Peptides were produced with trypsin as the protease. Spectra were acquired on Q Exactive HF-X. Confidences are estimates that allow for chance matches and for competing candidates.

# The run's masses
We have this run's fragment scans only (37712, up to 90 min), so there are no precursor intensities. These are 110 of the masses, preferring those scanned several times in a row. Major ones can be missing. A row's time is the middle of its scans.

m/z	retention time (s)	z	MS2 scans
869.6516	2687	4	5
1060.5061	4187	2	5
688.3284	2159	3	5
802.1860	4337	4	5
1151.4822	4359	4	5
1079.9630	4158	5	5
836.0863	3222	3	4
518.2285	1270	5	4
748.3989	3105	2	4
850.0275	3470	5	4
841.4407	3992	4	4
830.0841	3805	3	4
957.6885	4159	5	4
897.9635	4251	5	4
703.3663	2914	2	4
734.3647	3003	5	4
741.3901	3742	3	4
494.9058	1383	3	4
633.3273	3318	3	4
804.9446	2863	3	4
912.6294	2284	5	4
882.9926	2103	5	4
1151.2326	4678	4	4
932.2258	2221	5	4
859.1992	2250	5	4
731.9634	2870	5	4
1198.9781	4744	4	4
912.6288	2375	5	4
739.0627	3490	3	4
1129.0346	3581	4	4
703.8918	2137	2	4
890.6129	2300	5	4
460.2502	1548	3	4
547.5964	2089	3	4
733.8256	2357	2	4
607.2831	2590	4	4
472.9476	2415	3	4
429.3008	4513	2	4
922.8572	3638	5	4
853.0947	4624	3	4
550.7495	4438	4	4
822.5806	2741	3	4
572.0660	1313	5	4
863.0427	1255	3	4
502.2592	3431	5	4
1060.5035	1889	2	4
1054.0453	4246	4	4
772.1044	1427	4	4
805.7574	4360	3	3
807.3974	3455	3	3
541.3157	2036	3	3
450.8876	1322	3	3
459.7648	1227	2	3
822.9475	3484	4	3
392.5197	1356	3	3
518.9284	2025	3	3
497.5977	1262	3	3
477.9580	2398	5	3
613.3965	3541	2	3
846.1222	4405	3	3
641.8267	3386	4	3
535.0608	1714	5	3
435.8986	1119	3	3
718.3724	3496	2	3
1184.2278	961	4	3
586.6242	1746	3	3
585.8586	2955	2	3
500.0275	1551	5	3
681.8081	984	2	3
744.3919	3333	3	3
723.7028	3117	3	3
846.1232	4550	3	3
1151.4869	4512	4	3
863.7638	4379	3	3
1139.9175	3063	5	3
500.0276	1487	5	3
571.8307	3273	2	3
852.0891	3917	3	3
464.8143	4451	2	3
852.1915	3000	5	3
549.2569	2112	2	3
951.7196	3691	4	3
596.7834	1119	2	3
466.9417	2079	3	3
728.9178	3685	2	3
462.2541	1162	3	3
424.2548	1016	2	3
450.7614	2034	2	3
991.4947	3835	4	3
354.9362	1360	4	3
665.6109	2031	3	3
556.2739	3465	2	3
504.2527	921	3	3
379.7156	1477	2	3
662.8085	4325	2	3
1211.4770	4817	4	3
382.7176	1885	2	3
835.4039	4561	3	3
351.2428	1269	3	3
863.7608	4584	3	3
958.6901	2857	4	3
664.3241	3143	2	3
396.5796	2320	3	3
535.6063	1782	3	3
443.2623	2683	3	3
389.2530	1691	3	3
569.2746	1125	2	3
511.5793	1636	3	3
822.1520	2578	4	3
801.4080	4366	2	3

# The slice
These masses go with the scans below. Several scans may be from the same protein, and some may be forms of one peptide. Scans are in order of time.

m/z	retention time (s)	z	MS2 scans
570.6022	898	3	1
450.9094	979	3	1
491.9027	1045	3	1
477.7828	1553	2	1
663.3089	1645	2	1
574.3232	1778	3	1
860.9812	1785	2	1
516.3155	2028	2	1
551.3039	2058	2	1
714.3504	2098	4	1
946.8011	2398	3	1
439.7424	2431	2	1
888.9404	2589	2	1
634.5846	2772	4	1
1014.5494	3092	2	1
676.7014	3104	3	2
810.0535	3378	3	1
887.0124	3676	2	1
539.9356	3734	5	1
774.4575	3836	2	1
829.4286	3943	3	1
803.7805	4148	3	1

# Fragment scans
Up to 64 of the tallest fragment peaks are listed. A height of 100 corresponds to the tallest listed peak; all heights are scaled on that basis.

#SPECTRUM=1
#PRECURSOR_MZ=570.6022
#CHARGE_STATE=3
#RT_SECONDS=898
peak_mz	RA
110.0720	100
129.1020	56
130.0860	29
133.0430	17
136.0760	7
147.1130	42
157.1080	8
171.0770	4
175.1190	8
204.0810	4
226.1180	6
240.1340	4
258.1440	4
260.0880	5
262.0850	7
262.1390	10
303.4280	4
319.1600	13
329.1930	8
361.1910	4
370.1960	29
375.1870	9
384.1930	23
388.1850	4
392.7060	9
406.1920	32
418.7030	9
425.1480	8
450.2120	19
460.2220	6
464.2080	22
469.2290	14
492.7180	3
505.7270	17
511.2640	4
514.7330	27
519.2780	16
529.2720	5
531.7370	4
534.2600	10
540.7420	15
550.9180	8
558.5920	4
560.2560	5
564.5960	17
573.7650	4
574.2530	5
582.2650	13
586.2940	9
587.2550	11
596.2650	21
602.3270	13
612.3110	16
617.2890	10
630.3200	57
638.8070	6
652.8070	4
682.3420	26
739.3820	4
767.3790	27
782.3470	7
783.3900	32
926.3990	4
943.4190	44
Top hit: RPSTSTHC[Carbamidomethyl]TYISGDK
Match confidence: high
Fragment ions: {"147.1130": "y1+ +K", "262.1390": "y2+ +D", "319.1600": "y3+ +G", "406.1920": "y4+ +S", "519.2780": "y5+ +I", "682.3420": "y6+ +Y", "783.3900": "y7+ +T", "943.4190": "y8+ +C[Carbamidomethyl]", "540.7420": "y9++ +H", "529.2720": "b5+", "630.3200": "b6+ +T", "767.3790": "b7+ +H", "384.1930": "b7++", "464.2080": "b8++ +C[Carbamidomethyl]", "514.7330": "b9++ +T", "596.2650": "b10++ +Y", "652.8070": "b11++ +I", "782.3470": "b14++ +SGD", "129.1020": "y1-H2O+", "130.0860": "y1-NH3+", "388.1850": "y4-H2O+", "926.3990": "y8-NH3+", "531.7370": "y9-H2O++", "582.2650": "y10-H2O++", "511.2640": "b5-H2O+", "612.3110": "b6-H2O+", "375.1870": "b7-H2O++", "505.7270": "b9-H2O++", "587.2550": "b10-H2O++", "602.3270": "a6+", "739.3820": "a7+", "564.5960": "parent-H2O+++", "240.1340": "int ISG-H2O", "258.1440": "int ISG", "260.0880": "int SGD", "262.0850": "int C[Carbamidomethyl]T", "425.1480": "int C[Carbamidomethyl]TY", "110.0720": "immonium H", "133.0430": "immonium C(cam)", "136.0760": "immonium Y"}

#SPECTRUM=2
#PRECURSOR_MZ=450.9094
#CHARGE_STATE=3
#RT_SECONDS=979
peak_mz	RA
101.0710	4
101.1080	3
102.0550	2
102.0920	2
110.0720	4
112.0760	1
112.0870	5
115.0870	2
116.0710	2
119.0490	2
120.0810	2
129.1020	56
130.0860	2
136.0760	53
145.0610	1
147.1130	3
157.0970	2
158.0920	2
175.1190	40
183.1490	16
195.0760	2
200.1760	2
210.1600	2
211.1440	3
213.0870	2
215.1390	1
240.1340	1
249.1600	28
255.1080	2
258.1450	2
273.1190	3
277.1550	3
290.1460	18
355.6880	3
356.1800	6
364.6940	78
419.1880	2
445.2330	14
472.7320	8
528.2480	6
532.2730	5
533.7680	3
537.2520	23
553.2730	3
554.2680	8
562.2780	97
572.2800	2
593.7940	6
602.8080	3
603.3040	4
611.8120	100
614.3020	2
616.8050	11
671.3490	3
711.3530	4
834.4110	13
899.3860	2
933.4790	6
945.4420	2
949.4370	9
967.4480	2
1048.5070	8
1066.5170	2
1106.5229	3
Top hit: KVGSQYRLEDR
Match confidence: high
Fragment ions: {"175.1190": "y1+ +R", "290.1460": "y2+ +D", "419.1880": "y3+ +E", "532.2730": "y4+ +L", "533.7680": "y8++", "356.1800": "y8+++", "562.2780": "y9++ +G", "611.8120": "y10++ +V", "158.0920": "y1-NH3+", "273.1190": "y2-NH3+", "671.3490": "y5-NH3+", "834.4110": "y6-NH3+", "1106.5229": "y9-NH3+", "553.2730": "y9-H2O++", "602.8080": "y10-H2O++", "603.3040": "y10-NH3++", "210.1600": "b2-H2O+", "211.1440": "b2-NH3+", "101.1080": "a1+", "200.1760": "a2+", "445.2330": "parent-NH3+++", "129.1020": "int VG-CO", "145.0610": "int GS", "157.0970": "int VG", "101.0710": "immonium Q", "102.0550": "immonium E", "112.0870": "immonium R-NH3", "136.0760": "immonium Y"}

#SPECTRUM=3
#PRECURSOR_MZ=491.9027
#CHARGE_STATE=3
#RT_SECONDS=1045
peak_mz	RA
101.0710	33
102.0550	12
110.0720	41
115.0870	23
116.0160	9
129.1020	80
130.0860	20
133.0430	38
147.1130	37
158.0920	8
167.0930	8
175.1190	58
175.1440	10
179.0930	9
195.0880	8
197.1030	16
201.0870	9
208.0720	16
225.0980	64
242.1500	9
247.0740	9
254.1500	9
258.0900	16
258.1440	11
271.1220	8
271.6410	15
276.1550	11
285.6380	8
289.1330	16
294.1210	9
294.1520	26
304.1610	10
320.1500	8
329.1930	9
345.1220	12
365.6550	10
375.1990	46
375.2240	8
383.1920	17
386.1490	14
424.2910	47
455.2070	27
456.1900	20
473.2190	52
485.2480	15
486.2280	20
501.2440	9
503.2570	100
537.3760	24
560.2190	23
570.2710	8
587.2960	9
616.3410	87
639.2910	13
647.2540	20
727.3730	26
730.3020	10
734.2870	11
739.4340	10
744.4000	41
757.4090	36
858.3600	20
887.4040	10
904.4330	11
Top hit: KC[Carbamidomethyl]PSPC[Carbamidomethyl]QLQAER
Match confidence: high
Fragment ions: {"175.1190": "y1+ +R", "304.1610": "y2+ +E", "375.1990": "y3+ +A", "503.2570": "y4+ +Q", "616.3410": "y5+ +L", "744.4000": "y6+ +Q", "904.4330": "y7+ +C[Carbamidomethyl]", "501.2440": "y8++ +P", "289.1330": "b2+ +KC[Carbamidomethyl]", "473.2190": "b4+ +PS", "570.2710": "b5+ +P", "285.6380": "b5++", "730.3020": "b6+ +C[Carbamidomethyl]", "365.6550": "b6++", "858.3600": "b7+ +Q", "486.2280": "b8++ +L", "158.0920": "y1-NH3+", "485.2480": "y4-H2O+", "727.3730": "y6-NH3+", "887.4040": "y7-NH3+", "271.1220": "b2-H2O+", "455.2070": "b4-H2O+", "456.1900": "b4-NH3+", "201.0870": "int AE", "242.1500": "int QL", "258.0900": "int C[Carbamidomethyl]P", "345.1220": "int C[Carbamidomethyl]PS", "386.1490": "int PC[Carbamidomethyl]Q", "101.0710": "immonium Q", "102.0550": "immonium E", "133.0430": "immonium C(cam)"}

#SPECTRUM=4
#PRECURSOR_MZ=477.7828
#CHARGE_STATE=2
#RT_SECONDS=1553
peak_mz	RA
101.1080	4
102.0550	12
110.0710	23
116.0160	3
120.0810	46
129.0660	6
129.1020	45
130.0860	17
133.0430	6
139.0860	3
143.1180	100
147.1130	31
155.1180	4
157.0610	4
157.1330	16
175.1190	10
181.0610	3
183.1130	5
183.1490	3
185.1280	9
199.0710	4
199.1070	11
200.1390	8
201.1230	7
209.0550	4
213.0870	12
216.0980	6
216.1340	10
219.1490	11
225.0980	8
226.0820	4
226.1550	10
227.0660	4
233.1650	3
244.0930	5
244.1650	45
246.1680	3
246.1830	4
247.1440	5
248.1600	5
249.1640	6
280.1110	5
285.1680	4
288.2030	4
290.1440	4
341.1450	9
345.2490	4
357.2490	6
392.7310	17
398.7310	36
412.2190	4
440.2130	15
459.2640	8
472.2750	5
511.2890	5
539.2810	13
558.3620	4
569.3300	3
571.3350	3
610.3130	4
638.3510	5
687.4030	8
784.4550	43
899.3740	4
Top hit: [Carbamidomethyl]-LPENVVVK
Match confidence: fairly high
Fragment ions: {"147.1130": "y1+ +K", "246.1830": "y2+ +V", "345.2490": "y3+ +V", "558.3620": "y5+ +NV", "687.4030": "y6+ +E", "784.4550": "y7+ +P", "392.7310": "y7++", "610.3130": "b5+", "129.1020": "y1-H2O+", "130.0860": "y1-NH3+", "143.1180": "a1+", "341.1450": "int PEN", "440.2130": "int PENV", "539.2810": "int PENVV", "638.3510": "int PENVVV", "101.1080": "immonium K", "102.0550": "immonium E"}

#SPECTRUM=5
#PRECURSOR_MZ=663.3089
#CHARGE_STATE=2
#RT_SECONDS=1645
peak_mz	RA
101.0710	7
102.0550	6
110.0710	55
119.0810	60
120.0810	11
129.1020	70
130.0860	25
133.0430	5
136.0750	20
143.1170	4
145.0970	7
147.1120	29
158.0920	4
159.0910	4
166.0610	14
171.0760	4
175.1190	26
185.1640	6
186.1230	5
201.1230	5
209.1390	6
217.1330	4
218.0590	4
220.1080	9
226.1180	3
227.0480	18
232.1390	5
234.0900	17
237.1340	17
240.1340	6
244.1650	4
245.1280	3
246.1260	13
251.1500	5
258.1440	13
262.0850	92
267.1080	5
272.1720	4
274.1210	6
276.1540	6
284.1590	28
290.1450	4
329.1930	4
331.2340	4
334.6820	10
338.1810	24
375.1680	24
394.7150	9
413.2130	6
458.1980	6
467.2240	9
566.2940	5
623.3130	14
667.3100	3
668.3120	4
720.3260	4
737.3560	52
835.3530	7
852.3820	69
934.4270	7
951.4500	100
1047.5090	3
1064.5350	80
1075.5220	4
Top hit: TC[Carbamidomethyl]IVDNGVEYR
Match confidence: high
Fragment ions: {"175.1190": "y1+ +R", "338.1810": "y2+ +Y", "467.2240": "y3+ +E", "566.2940": "y4+ +V", "623.3130": "y5+ +G", "737.3560": "y6+ +N", "852.3820": "y7+ +D", "951.4500": "y8+ +V", "1064.5350": "y9+ +I", "262.0850": "b2+ +TC[Carbamidomethyl]", "375.1680": "b3+ +I", "158.0920": "y1-NH3+", "720.3260": "y6-NH3+", "835.3530": "y7-NH3+", "934.4270": "y8-NH3+", "1047.5090": "y9-NH3+", "234.0900": "a2+", "246.1260": "int C[Carbamidomethyl]I-CO", "274.1210": "int C[Carbamidomethyl]I", "102.0550": "immonium E", "133.0430": "immonium C(cam)", "136.0750": "immonium Y"}

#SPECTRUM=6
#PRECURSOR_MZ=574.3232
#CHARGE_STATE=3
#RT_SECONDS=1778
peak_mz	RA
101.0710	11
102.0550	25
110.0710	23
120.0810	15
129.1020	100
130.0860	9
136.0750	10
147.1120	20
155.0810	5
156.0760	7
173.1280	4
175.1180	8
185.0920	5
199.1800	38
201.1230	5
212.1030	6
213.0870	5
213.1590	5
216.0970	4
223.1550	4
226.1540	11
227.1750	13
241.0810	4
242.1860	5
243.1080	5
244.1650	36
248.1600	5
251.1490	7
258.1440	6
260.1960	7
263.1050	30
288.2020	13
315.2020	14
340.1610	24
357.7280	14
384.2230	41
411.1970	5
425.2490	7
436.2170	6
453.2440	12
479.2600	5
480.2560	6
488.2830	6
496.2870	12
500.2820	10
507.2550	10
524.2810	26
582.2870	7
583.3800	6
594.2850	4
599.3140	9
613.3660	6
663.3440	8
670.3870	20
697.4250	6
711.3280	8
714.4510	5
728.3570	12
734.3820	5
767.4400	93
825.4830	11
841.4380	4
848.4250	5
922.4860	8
Top hit: LLKLDNQEPGGQIAPK
Match confidence: high
Fragment ions: {"147.1120": "y1+ +K", "244.1650": "y2+ +P", "315.2020": "y3+ +A", "613.3660": "y6+ +GQI", "670.3870": "y7+ +G", "767.4400": "y8+ +P", "384.2230": "y8++", "227.1750": "b2+ +LL", "583.3800": "b5+ +KLD", "697.4250": "b6+ +N", "825.4830": "b7+ +Q", "129.1020": "y1-H2O+", "130.0860": "y1-NH3+", "226.1540": "y2-H2O+", "199.1800": "a2+", "212.1030": "int PGG", "243.1080": "int GGQ", "340.1610": "int PGGQ", "453.2440": "int PGGQI", "524.2810": "int PGGQIA", "101.0710": "immonium Q", "102.0550": "immonium E"}

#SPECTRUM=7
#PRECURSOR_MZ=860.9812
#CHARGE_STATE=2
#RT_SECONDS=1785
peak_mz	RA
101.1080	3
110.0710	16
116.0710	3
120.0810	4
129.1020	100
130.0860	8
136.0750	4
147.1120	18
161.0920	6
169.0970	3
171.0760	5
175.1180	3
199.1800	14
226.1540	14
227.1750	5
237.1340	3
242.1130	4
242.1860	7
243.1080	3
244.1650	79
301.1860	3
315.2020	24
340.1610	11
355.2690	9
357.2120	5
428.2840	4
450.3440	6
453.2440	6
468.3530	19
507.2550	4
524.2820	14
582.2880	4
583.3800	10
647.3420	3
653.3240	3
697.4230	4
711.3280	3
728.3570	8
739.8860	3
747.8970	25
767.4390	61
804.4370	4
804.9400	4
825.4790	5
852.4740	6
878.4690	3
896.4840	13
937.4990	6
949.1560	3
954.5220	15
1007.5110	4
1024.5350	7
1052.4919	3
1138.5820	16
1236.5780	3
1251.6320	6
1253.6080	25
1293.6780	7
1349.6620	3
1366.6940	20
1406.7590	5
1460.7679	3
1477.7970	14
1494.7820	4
Same neutral mass as scan 6, at another charge and at about the same time. The peaks in common include that scan's b2+, b5+, b6+, b7+, y1+, y2+, y3+ and y8+.
Top hit: LLKLDNQEPGGQIAPK
Match confidence: high
Fragment ions: {"147.1120": "y1+ +K", "244.1650": "y2+ +P", "315.2020": "y3+ +A", "428.2840": "y4+ +I", "767.4390": "y8+", "896.4840": "y9+ +E", "1024.5350": "y10+ +Q", "1138.5820": "y11+ +N", "1253.6080": "y12+ +D", "1366.6940": "y13+ +L", "1494.7820": "y14+ +K", "747.8970": "y14++", "804.4370": "y15++ +L", "227.1750": "b2+ +LL", "355.2690": "b3+ +K", "468.3530": "b4+ +L", "583.3800": "b5+ +D", "697.4230": "b6+ +N", "825.4790": "b7+ +Q", "954.5220": "b8+ +E", "1293.6780": "b12+", "647.3420": "b12++", "1406.7590": "b13+ +I", "1477.7970": "b14+ +A", "129.1020": "y1-H2O+", "130.0860": "y1-NH3+", "226.1540": "y2-H2O+", "878.4690": "y9-H2O+", "1007.5110": "y10-NH3+", "1236.5780": "y12-NH3+", "1349.6620": "y13-NH3+", "450.3440": "b4-H2O+", "937.4990": "b8-NH3+", "1460.7679": "b14-NH3+", "199.1800": "a2+", "852.4740": "parent-NH3++", "169.0970": "int AP", "242.1860": "int LK", "243.1080": "int NQ", "340.1610": "int PGGQ", "357.2120": "int KLD", "453.2440": "int PGGQI", "524.2820": "int PGGQIA", "101.1080": "immonium K", "804.9400": "y15++ isotope"}

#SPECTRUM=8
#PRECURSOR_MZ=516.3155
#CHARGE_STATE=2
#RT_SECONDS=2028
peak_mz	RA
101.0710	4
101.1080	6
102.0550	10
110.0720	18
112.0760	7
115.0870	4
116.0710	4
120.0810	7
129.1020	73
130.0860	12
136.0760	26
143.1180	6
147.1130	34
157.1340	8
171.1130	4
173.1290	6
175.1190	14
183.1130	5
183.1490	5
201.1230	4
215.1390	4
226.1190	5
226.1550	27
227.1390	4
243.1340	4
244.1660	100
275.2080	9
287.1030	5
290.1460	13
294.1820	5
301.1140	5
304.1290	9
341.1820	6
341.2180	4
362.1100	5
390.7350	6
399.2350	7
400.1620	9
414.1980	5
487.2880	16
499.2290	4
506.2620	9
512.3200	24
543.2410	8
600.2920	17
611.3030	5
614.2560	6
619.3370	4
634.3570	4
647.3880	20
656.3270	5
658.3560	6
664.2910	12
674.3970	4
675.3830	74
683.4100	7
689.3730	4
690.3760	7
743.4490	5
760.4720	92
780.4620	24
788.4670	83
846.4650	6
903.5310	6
Top hit: RLELYLPK
Match confidence: high
Fragment ions: {"147.1130": "y1+ +K", "244.1660": "y2+ +P", "399.2350": "b3+ +RLE", "512.3200": "b4+ +L", "675.3830": "b5+ +Y", "788.4670": "b6+ +L", "129.1020": "y1-H2O+", "130.0860": "y1-NH3+", "226.1550": "y2-H2O+", "227.1390": "y2-NH3+", "658.3560": "b5-NH3+", "647.3880": "a5+", "760.4720": "a6+", "101.1080": "immonium K", "102.0550": "immonium E", "136.0760": "immonium Y"}
Probable co-eluting peptide: IEDANLIPPVPDKK, 3+, precursor 516.96. Ions: b2+ 243.1340, y2+ 275.2080, y4+ 487.2880, b5+ 543.2410, b6+ 656.3270, y6+ 683.4100, y7+ 780.4620

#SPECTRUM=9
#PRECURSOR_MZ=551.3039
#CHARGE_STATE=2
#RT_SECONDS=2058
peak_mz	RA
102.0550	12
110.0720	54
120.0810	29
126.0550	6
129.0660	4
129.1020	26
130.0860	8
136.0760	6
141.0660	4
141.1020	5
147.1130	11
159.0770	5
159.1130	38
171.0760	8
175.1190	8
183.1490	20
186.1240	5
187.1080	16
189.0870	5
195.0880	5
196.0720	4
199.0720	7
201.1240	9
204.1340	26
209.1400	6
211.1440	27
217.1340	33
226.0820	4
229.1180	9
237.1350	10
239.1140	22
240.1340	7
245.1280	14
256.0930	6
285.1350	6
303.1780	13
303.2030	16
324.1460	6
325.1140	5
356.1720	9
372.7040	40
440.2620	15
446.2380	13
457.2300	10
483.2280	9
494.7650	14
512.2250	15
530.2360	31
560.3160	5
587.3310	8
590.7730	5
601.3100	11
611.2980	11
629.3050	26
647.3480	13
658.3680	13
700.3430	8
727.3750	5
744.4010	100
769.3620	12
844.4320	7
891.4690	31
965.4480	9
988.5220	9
Top hit: LPFPSKEQR
Match confidence: high
Fragment ions: {"175.1190": "y1+ +R", "303.1780": "y2+ +Q", "560.3160": "y4+ +KE", "647.3480": "y5+ +S", "744.4010": "y6+ +P", "372.7040": "y6++", "891.4690": "y7+ +F", "446.2380": "y7++", "988.5220": "y8+ +P", "494.7650": "y8++", "211.1440": "b2+ +LP", "727.3750": "y6-NH3+", "183.1490": "a2+", "102.0550": "immonium E", "120.0810": "immonium F"}

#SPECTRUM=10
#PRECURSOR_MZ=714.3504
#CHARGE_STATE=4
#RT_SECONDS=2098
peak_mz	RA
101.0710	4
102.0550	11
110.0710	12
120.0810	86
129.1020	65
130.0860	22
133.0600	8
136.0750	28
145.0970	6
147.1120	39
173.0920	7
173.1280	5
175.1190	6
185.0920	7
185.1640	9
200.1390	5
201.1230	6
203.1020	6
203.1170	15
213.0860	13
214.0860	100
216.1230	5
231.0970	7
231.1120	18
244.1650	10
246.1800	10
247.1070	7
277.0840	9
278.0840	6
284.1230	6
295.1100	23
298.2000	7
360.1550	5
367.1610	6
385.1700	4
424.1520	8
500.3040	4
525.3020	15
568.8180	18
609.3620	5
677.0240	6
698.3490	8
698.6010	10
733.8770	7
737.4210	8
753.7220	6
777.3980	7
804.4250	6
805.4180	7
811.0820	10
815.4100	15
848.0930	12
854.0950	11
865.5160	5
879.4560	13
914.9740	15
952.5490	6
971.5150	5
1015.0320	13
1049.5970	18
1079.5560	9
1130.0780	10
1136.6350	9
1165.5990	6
Top hit: FM[Oxidation]ETATESLAKYNSESPSKQYSLVK
Match confidence: high
Fragment ions: {"147.1120": "y1+ +K", "246.1800": "y2+ +V", "609.3620": "y5+ +YSL", "737.4210": "y6+ +Q", "865.5160": "y7+ +K", "952.5490": "y8+ +S", "1049.5970": "y9+ +P", "525.3020": "y9++", "1136.6350": "y10+ +S", "568.8180": "y10++", "733.8770": "y13++ +NSE", "815.4100": "y14++ +Y", "879.4560": "y15++ +K", "914.9740": "y16++ +A", "971.5150": "y17++ +L", "1015.0320": "y18++ +S", "677.0240": "y18+++", "1079.5560": "y19++ +E", "1130.0780": "y20++ +T", "753.7220": "y20+++", "1165.5990": "y21++ +A", "777.3980": "y21+++", "811.0820": "y22+++ +T", "854.0950": "y23+++ +E", "295.1100": "b2+ +FM[Oxidation]", "424.1520": "b3+ +E", "129.1020": "y1-H2O+", "130.0860": "y1-NH3+", "231.1120": "b2-CH4SO+", "360.1550": "b3-CH4SO+", "698.3490": "parent-CH4SO++++", "145.0970": "int TA-CO", "173.0920": "int TA", "173.1280": "int SL-CO", "185.0920": "int SP", "200.1390": "int AK", "201.1230": "int SL", "203.1020": "int ET-CO", "213.0860": "int ET-H2O", "231.0970": "int ET", "277.0840": "int M[Oxidation]E", "101.0710": "immonium Q", "102.0550": "immonium E", "120.0810": "immonium F", "136.0750": "immonium Y", "698.6010": "parent-CH4SO++++ isotope"}

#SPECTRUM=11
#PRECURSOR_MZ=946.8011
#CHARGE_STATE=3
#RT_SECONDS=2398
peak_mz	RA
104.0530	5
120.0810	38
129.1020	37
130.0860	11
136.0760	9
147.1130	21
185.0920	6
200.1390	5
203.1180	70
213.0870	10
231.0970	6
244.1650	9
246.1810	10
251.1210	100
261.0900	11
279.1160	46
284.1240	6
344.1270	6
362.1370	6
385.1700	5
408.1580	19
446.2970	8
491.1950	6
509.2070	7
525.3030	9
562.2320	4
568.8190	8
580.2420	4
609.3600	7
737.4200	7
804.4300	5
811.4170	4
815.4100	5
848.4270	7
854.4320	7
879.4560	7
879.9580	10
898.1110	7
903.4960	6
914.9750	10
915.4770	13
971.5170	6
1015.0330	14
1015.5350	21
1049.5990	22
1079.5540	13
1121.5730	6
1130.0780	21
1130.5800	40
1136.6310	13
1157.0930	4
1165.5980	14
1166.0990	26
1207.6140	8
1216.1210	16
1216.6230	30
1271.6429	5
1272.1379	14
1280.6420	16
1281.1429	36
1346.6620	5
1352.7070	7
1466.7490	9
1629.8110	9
Against scan 10, the neutral mass is about 15.99 Da lighter. Shared peaks include that scan's y14++, y15++, y16++, y17++, y18++, y19++, y20++ and y21++. Moved by the same mass: that scan's b2+ to 279.1160, b3+ to 408.1580.
Top hit: FMETATESLAKYNSESPSKQYSLVK
Match confidence: high
Fragment ions: {"147.1130": "y1+ +K", "246.1810": "y2+ +V", "446.2970": "y4+ +SL", "609.3600": "y5+ +Y", "737.4200": "y6+ +Q", "1049.5990": "y9+ +PSK", "525.3030": "y9++", "1136.6310": "y10+ +S", "568.8190": "y10++", "1352.7070": "y12+ +SE", "1466.7490": "y13+ +N", "1629.8110": "y14+ +Y", "815.4100": "y14++", "879.4560": "y15++ +K", "914.9750": "y16++ +A", "971.5170": "y17++ +L", "1015.0330": "y18++ +S", "1079.5540": "y19++ +E", "1130.0780": "y20++ +T", "1165.5980": "y21++ +A", "1216.1210": "y22++ +T", "1280.6420": "y23++ +E", "279.1160": "b2+ +FM", "408.1580": "b3+ +E", "509.2070": "b4+ +T", "580.2420": "b5+ +A", "129.1020": "y1-H2O+", "130.0860": "y1-NH3+", "1121.5730": "y20-NH3++", "1157.0930": "y21-NH3++", "1207.6140": "y22-NH3++", "1271.6429": "y23-H2O++", "1272.1379": "y23-NH3++", "491.1950": "b4-H2O+", "562.2320": "b5-H2O+", "251.1210": "a2+", "185.0920": "int SP", "200.1390": "int AK", "213.0870": "int ET-H2O", "231.0970": "int ET", "261.0900": "int ME", "344.1270": "int MET-H2O", "362.1370": "int MET", "104.0530": "immonium M", "120.0810": "immonium F", "136.0760": "immonium Y", "879.9580": "y15++ isotope", "915.4770": "y16++ isotope", "1015.5350": "y18++ isotope", "1130.5800": "y20++ isotope", "1166.0990": "y21++ isotope", "1216.6230": "y22++ isotope", "1281.1429": "y23++ isotope"}

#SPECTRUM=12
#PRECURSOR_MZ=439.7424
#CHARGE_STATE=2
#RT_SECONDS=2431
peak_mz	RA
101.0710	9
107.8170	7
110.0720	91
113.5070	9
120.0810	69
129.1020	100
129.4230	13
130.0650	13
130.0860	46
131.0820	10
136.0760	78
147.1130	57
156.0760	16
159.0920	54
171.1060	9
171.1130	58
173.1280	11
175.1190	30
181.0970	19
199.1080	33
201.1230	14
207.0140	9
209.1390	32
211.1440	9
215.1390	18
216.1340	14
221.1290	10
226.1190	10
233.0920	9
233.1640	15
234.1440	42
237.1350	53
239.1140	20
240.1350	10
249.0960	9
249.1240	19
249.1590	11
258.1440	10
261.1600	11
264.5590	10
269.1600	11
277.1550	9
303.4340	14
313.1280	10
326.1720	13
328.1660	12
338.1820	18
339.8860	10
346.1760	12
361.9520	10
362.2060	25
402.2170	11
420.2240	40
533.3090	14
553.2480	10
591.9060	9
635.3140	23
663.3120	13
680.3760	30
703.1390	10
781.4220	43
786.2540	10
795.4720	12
Top hit: PTFLWSK
Match confidence: high
Fragment ions: {"147.1130": "y1+ +K", "234.1440": "y2+ +S", "420.2240": "y3+ +W", "533.3090": "y4+ +L", "680.3760": "y5+ +F", "781.4220": "y6+ +T", "199.1080": "b2+ +PT", "346.1760": "b3+ +F", "129.1020": "y1-H2O+", "130.0860": "y1-NH3+", "216.1340": "y2-H2O+", "402.2170": "y3-H2O+", "181.0970": "b2-H2O+", "328.1660": "b3-H2O+", "171.1130": "a2+", "362.2060": "int TFL", "120.0810": "immonium F", "159.0920": "immonium W"}

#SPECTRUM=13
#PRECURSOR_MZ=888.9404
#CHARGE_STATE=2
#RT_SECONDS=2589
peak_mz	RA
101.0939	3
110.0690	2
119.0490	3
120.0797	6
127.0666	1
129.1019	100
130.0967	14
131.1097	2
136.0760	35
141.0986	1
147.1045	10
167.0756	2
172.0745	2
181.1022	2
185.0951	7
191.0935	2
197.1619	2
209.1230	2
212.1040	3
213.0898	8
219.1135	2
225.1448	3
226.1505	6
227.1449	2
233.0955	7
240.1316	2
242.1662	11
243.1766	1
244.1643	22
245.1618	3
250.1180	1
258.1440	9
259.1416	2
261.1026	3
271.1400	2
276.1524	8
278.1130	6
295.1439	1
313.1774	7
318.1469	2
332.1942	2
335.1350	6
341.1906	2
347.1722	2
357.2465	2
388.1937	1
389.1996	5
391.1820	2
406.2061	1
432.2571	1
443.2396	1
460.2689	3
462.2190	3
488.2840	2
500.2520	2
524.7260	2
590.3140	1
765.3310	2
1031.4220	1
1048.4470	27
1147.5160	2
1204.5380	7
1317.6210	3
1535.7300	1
Top hit: LQAFLGVPGEGQGC[Carbamidomethyl]TSR
Match confidence: fairly high
Fragment ions: {"765.3310": "y7+", "1048.4470": "y10+ +PGE", "524.7260": "y10++", "1147.5160": "y11+ +V", "1204.5380": "y12+ +G", "1317.6210": "y13+ +L", "1535.7300": "y15+ +AF", "1031.4220": "y10-NH3+", "120.0797": "immonium F"}

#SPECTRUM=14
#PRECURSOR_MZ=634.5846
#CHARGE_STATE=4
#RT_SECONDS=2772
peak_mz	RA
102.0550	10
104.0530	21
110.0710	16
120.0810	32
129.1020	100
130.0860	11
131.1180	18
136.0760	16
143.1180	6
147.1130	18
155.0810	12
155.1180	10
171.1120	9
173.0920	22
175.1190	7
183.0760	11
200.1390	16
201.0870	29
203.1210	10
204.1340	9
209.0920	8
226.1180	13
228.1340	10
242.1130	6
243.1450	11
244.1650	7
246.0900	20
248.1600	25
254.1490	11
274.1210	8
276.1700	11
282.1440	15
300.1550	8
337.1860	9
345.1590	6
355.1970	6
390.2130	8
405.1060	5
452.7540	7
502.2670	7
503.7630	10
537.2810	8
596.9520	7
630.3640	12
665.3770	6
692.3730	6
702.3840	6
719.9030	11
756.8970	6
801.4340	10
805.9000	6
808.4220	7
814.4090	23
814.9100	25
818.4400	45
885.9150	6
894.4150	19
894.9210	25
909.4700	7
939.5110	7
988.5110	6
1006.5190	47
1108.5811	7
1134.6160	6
Top hit: EAVMNINKPGSLFKPTNGFLETK
Match confidence: high
Fragment ions: {"147.1130": "y1+ +K", "248.1600": "y2+ +T", "808.4220": "y7+", "909.4700": "y8+ +T", "1006.5190": "y9+ +P", "503.7630": "y9++", "1134.6160": "y10+ +K", "818.4400": "y15++", "939.5110": "y17++ +NK", "702.3840": "y19+++ +NI", "201.0870": "b2+ +EA", "300.1550": "b3+ +V", "129.1020": "y1-H2O+", "130.0860": "y1-NH3+", "988.5110": "y9-H2O+", "183.0760": "b2-H2O+", "282.1440": "b3-H2O+", "756.8970": "b14-NH3++", "102.0550": "a1+", "173.0920": "a2+", "242.1130": "int PGS", "345.1590": "int VMN", "355.1970": "int PGSL", "502.2670": "int PGSLF", "630.3640": "int PGSLFK", "104.0530": "immonium M", "120.0810": "immonium F"}

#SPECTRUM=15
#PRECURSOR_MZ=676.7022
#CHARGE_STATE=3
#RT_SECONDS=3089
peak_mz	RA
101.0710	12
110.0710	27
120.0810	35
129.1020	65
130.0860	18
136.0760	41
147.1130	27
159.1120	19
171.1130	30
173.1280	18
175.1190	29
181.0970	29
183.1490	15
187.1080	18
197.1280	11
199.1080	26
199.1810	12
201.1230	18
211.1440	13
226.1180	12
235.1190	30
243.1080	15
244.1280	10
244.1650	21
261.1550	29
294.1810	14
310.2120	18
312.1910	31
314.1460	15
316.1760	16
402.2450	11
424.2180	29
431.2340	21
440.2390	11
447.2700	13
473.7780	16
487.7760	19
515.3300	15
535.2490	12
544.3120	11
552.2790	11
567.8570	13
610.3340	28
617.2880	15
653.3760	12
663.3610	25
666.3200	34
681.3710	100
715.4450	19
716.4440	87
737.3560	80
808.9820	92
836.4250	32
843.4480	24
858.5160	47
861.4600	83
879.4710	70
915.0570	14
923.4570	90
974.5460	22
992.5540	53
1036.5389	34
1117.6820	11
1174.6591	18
Top hit: HPVLYAPTILSVANQYNK
Match confidence: high
Fragment ions: {"147.1130": "y1+ +K", "261.1550": "y2+ +N", "424.2180": "y3+ +Y", "552.2790": "y4+ +Q", "666.3200": "y5+ +N", "737.3560": "y6+ +A", "836.4250": "y7+ +V", "923.4570": "y8+ +S", "1036.5389": "y9+ +L", "235.1190": "b2+ +HP", "447.2700": "b4+ +VL", "610.3340": "b5+ +Y", "681.3710": "b6+ +A", "879.4710": "b8+ +PT", "440.2390": "b8++", "992.5540": "b9+ +I", "129.1020": "y1-H2O+", "130.0860": "y1-NH3+", "244.1280": "y2-NH3+", "535.2490": "y4-NH3+", "316.1760": "b3-H2O+", "663.3610": "b6-H2O+", "861.4600": "b8-H2O+", "431.2340": "b8-H2O++", "974.5460": "b9-H2O+", "487.7760": "b9-H2O++", "544.3120": "b10-H2O++", "1174.6591": "b11-H2O+", "653.3760": "a6+", "159.1120": "int SV-CO", "171.1130": "int VA", "173.1280": "int LS-CO", "181.0970": "int PT-H2O", "187.1080": "int SV", "197.1280": "int PV", "199.1080": "int PT", "201.1230": "int LS", "243.1080": "int NQ", "294.1810": "int PTI-H2O", "310.2120": "int PVL", "312.1910": "int PTI", "314.1460": "int ANQ", "101.0710": "immonium Q", "110.0710": "immonium H", "136.0760": "immonium Y"}

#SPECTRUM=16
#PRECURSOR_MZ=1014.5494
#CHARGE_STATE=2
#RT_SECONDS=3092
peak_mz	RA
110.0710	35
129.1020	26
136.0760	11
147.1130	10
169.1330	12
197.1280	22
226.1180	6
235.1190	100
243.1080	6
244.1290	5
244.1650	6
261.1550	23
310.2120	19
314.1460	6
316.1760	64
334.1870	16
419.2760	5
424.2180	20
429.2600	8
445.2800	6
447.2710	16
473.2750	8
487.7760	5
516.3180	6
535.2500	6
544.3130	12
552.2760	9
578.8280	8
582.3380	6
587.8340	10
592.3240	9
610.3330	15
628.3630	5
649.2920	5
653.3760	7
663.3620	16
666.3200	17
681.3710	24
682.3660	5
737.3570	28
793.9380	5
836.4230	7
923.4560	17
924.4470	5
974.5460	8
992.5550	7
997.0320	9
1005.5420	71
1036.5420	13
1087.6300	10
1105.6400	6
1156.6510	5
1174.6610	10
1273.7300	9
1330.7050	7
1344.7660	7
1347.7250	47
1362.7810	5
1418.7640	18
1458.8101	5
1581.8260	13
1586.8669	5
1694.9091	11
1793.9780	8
Same neutral mass as scan 15, at another charge and at about the same time. Recurring here: scan 15's y2+, y3+, y4+, y5+, y6+, y7+, y8+ and y9+.
Top hit: HPVLYAPTILSVANQYNK
Match confidence: high
Fragment ions: {"147.1130": "y1+ +K", "261.1550": "y2+ +N", "424.2180": "y3+ +Y", "552.2760": "y4+ +Q", "666.3200": "y5+ +N", "737.3570": "y6+ +A", "836.4230": "y7+ +V", "923.4560": "y8+ +S", "1036.5420": "y9+ +L", "1347.7250": "y12+ +PTI", "1418.7640": "y13+ +A", "1581.8260": "y14+ +Y", "1694.9091": "y15+ +L", "1793.9780": "y16+ +V", "235.1190": "b2+ +HP", "334.1870": "b3+ +V", "447.2710": "b4+ +L", "610.3330": "b5+ +Y", "681.3710": "b6+ +A", "992.5550": "b9+ +PTI", "1105.6400": "b10+ +L", "1362.7810": "b13+ +SVA", "129.1020": "y1-H2O+", "244.1290": "y2-NH3+", "535.2500": "y4-NH3+", "649.2920": "y5-NH3+", "1330.7050": "y12-NH3+", "316.1760": "b3-H2O+", "429.2600": "b4-H2O+", "592.3240": "b5-H2O+", "663.3620": "b6-H2O+", "974.5460": "b9-H2O+", "487.7760": "b9-H2O++", "1087.6300": "b10-H2O+", "544.3130": "b10-H2O++", "1174.6610": "b11-H2O+", "587.8340": "b11-H2O++", "1273.7300": "b12-H2O+", "1344.7660": "b13-H2O+", "1458.8101": "b14-H2O+", "1586.8669": "b15-H2O+", "793.9380": "b15-H2O++", "419.2760": "a4+", "582.3380": "a5+", "653.3760": "a6+", "1005.5420": "parent-H2O++", "169.1330": "int PV-CO", "197.1280": "int PV", "243.1080": "int NQ", "310.2120": "int PVL", "314.1460": "int ANQ", "473.2750": "int PVLY", "110.0710": "immonium H", "136.0760": "immonium Y"}

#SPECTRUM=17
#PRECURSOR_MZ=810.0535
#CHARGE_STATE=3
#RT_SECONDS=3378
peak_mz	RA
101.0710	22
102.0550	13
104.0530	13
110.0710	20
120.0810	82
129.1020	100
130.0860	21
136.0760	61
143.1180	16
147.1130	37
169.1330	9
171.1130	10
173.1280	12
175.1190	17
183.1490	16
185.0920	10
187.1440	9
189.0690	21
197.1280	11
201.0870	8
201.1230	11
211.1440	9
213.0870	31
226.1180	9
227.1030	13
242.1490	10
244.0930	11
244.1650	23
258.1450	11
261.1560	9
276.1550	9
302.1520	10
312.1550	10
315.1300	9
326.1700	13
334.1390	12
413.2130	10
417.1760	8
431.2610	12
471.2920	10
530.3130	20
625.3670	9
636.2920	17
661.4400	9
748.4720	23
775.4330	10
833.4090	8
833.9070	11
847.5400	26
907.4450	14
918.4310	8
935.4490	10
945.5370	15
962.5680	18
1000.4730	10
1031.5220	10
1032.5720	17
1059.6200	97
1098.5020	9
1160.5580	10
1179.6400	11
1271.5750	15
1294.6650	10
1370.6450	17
Top hit: MGIQDAFADNADFSGLTKDNGLK
Match confidence: fairly high
Fragment ions: {"147.1130": "y1+ +K", "431.2610": "y4+ +NGL", "775.4330": "y7+ +TKD", "945.5370": "y9+ +GL", "1032.5720": "y10+ +S", "1179.6400": "y11+ +F", "1294.6650": "y12+ +D", "833.4090": "y16++", "189.0690": "b2+ +MG", "302.1520": "b3+ +I", "129.1020": "y1-H2O+", "130.0860": "y1-NH3+", "258.1450": "int SGL", "315.1300": "int QDA", "334.1390": "int DAF", "101.0710": "immonium Q", "104.0530": "immonium M", "120.0810": "immonium F", "833.9070": "y16++ isotope"}

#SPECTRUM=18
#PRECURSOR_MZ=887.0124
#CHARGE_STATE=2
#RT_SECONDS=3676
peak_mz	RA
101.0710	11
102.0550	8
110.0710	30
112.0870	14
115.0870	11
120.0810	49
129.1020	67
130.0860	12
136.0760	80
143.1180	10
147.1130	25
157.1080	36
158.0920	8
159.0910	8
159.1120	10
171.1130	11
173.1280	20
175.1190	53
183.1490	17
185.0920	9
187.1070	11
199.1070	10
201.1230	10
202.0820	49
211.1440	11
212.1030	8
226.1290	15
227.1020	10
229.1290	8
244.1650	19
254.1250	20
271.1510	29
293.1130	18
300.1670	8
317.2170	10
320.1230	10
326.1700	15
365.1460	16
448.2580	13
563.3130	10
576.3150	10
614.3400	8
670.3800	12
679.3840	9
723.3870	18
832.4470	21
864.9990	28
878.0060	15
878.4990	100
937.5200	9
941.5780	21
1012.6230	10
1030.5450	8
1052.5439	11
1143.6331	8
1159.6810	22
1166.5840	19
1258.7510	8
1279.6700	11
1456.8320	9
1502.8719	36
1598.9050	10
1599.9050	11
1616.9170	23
Top hit: RNPFVFAPTLLTVAAR
Match confidence: high
Fragment ions: {"175.1190": "y1+ +R", "941.5780": "y9+", "1012.6230": "y10+ +A", "1159.6810": "y11+ +F", "1258.7510": "y12+ +V", "1502.8719": "y14+ +PF", "1616.9170": "y15+ +N", "271.1510": "b2+ +RN", "614.3400": "b5+ +PFV", "832.4470": "b7+ +FA", "1030.5450": "b9+ +PT", "1143.6331": "b10+ +L", "679.3840": "b12++ +LT", "1456.8320": "b13+ +V", "1598.9050": "b15+ +AA", "157.1080": "y1-H2O+", "158.0920": "y1-NH3+", "229.1290": "y2-NH3+", "300.1670": "y3-NH3+", "254.1250": "b2-NH3+", "563.3130": "b10-H2O++", "670.3800": "b12-H2O++", "878.0060": "parent-H2O++", "878.4990": "parent-NH3++", "143.1180": "int VA-CO", "171.1130": "int VA", "173.1280": "int TV-CO", "199.1070": "int PT", "201.1230": "int TV", "212.1030": "int NP", "112.0870": "immonium R-NH3", "120.0810": "immonium F", "1599.9050": "b15+ isotope"}

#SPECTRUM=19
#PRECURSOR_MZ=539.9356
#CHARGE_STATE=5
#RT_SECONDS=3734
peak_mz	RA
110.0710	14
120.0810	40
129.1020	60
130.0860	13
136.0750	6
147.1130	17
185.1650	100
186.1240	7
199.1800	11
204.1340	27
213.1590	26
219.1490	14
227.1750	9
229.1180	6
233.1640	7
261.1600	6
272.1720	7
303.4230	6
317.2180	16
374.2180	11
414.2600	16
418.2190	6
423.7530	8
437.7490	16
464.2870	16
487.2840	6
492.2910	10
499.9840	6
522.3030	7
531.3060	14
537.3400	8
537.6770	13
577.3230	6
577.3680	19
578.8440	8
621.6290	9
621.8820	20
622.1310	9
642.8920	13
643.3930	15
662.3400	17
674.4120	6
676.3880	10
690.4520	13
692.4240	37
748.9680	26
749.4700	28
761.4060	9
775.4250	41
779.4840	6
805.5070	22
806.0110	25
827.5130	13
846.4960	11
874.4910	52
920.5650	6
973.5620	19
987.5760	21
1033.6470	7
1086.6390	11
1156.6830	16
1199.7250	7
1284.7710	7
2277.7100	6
Top hit: IVFNRPFLVLIVKNSKHILFLGK
Match confidence: high
Fragment ions: {"147.1130": "y1+ +K", "204.1340": "y2+ +G", "317.2180": "y3+ +L", "464.2870": "y4+ +F", "577.3680": "y5+ +L", "690.4520": "y6+ +I", "827.5130": "y7+ +H", "414.2600": "y7++", "1156.6830": "y10+ +NSK", "578.8440": "y10++", "1284.7710": "y11+ +K", "642.8920": "y11++", "692.4240": "y12++ +V", "748.9680": "y13++ +I", "805.5070": "y14++ +L", "537.3400": "y14+++", "1033.6470": "y18++", "779.4840": "y20+++ +NR", "213.1590": "b2+ +IV", "874.4910": "b7+", "437.7490": "b7++", "987.5760": "b8+ +L", "1086.6390": "b9+ +V", "1199.7250": "b10+ +L", "129.1020": "y1-H2O+", "130.0860": "y1-NH3+", "186.1240": "y2-H2O+", "185.1650": "a2+", "846.4960": "a7+", "199.1800": "int LI-CO", "227.1750": "int LI", "233.1640": "int FL-CO", "261.1600": "int FL", "418.2190": "int FNR", "110.0710": "immonium H", "120.0810": "immonium F", "537.6770": "y14+++ isotope", "643.3930": "y11++ isotope", "749.4700": "y13++ isotope", "806.0110": "y14++ isotope"}

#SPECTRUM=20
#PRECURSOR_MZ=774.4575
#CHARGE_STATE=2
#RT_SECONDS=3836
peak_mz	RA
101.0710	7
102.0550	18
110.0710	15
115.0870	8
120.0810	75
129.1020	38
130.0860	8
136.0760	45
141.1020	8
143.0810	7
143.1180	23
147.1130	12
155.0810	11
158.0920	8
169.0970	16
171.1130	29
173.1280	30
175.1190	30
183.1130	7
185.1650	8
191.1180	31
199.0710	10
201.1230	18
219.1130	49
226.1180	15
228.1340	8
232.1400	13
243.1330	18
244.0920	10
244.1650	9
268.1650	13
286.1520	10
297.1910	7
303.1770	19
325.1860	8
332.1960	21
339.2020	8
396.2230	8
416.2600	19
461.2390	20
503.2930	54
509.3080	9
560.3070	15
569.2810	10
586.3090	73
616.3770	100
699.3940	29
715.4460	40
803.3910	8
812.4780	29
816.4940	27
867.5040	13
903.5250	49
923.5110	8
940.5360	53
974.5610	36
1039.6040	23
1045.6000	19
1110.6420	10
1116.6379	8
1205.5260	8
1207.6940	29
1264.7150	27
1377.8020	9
Top hit: AVLGPAVQLLPWQR
Match confidence: high
Fragment ions: {"175.1190": "y1+ +R", "303.1770": "y2+ +Q", "586.3090": "y4+ +PW", "699.3940": "y5+ +L", "812.4780": "y6+ +L", "940.5360": "y7+ +Q", "1039.6040": "y8+ +V", "1110.6420": "y9+ +A", "1207.6940": "y10+ +P", "1264.7150": "y11+ +G", "1377.8020": "y12+ +L", "171.1130": "b2+ +AV", "509.3080": "b6+", "158.0920": "y1-NH3+", "286.1520": "y2-NH3+", "569.2810": "y4-NH3+", "923.5110": "y7-NH3+", "143.1180": "a2+", "226.1180": "int GPA", "268.1650": "int LGP", "325.1860": "int GPAV", "339.2020": "int LGPA", "396.2230": "int PAVQ", "101.0710": "immonium Q"}

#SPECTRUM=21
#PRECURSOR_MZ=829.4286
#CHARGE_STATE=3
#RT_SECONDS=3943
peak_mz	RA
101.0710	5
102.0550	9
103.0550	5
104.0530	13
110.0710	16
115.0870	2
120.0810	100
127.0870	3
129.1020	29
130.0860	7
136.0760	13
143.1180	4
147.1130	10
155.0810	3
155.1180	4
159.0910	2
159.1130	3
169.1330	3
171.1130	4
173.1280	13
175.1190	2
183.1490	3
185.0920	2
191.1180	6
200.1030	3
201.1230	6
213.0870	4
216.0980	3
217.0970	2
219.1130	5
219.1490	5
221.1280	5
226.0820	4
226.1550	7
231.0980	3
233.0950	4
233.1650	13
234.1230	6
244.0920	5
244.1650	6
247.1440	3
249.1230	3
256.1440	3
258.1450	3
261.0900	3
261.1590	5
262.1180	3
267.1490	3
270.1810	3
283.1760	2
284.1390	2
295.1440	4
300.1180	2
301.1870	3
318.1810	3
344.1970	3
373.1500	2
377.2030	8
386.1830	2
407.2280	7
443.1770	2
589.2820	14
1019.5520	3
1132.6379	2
Top hit: MGPWEDIPSDLLLLQQKDPYK
Match confidence: low
Fragment ions: {"147.1130": "y1+ +K", "407.2280": "y3+ +PY", "1019.5520": "y8+", "1132.6379": "y9+ +L", "129.1020": "y1-H2O+", "130.0860": "y1-NH3+", "101.0710": "immonium Q", "102.0550": "immonium E", "104.0530": "immonium M", "136.0760": "immonium Y", "159.0910": "immonium W"}

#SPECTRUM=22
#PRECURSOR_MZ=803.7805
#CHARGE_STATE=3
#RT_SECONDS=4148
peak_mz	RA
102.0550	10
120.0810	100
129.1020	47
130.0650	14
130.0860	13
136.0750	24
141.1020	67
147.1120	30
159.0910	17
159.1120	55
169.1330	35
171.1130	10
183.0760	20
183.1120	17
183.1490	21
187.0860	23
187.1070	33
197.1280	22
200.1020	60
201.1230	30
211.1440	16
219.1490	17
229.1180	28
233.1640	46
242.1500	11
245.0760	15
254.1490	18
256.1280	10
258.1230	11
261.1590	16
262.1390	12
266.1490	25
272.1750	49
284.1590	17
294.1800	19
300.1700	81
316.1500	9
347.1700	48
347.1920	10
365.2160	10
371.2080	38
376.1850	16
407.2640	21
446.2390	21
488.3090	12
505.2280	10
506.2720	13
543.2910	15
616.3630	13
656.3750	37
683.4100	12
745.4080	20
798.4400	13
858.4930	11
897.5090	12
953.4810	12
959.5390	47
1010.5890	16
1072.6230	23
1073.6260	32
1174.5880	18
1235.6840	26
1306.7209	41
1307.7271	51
Top hit: LFDEINPDTKLILVDYILFK
Match confidence: high
Fragment ions: {"147.1120": "y1+ +K", "294.1800": "y2+ +F", "407.2640": "y3+ +L", "683.4100": "y5+ +YI", "798.4400": "y6+ +D", "897.5090": "y7+ +V", "1010.5890": "y8+ +L", "261.1590": "b2+ +LF", "376.1850": "b3+ +D", "505.2280": "b4+ +E", "129.1020": "y1-H2O+", "130.0860": "y1-NH3+", "233.1640": "a2+", "102.0550": "immonium E", "120.0810": "immonium F", "136.0750": "immonium Y"}
Probable co-eluting peptide: LWAYLTIEQLLDK, 2+, precursor 803.45. Ions: y2+ 262.1390, b2+ 300.1700, b3+ 371.2080, y4+ 488.3090, y5+ 616.3630, y6+ 745.4080, y7+ 858.4930, y8+ 959.5390, y9+ 1072.6230, y10+ 1235.6840, y11+ 1306.7209

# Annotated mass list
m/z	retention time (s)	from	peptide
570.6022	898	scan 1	RPSTSTHC[Carbamidomethyl]TYISGDK
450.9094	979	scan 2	KVGSQYRLEDR
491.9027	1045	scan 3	KC[Carbamidomethyl]PSPC[Carbamidomethyl]QLQAER
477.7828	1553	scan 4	[Carbamidomethyl]-LPENVVVK
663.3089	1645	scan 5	TC[Carbamidomethyl]IVDNGVEYR
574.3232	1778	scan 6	LLKLDNQEPGGQIAPK
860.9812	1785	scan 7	LLKLDNQEPGGQIAPK
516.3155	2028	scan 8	RLELYLPK
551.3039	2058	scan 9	LPFPSKEQR
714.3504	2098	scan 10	FM[Oxidation]ETATESLAKYNSESPSKQYSLVK
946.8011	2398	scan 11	FMETATESLAKYNSESPSKQYSLVK
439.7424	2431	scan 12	PTFLWSK
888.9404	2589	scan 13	LQAFLGVPGEGQGC[Carbamidomethyl]TSR
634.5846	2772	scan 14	EAVMNINKPGSLFKPTNGFLETK
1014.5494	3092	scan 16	HPVLYAPTILSVANQYNK
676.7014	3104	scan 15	HPVLYAPTILSVANQYNK
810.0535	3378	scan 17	MGIQDAFADNADFSGLTKDNGLK
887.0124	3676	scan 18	RNPFVFAPTLLTVAAR
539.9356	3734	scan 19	IVFNRPFLVLIVKNSKHILFLGK
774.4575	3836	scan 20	AVLGPAVQLLPWQR
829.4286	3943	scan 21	MGPWEDIPSDLLLLQQKDPYK (uncertain)
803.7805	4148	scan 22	LFDEINPDTKLILVDYILFK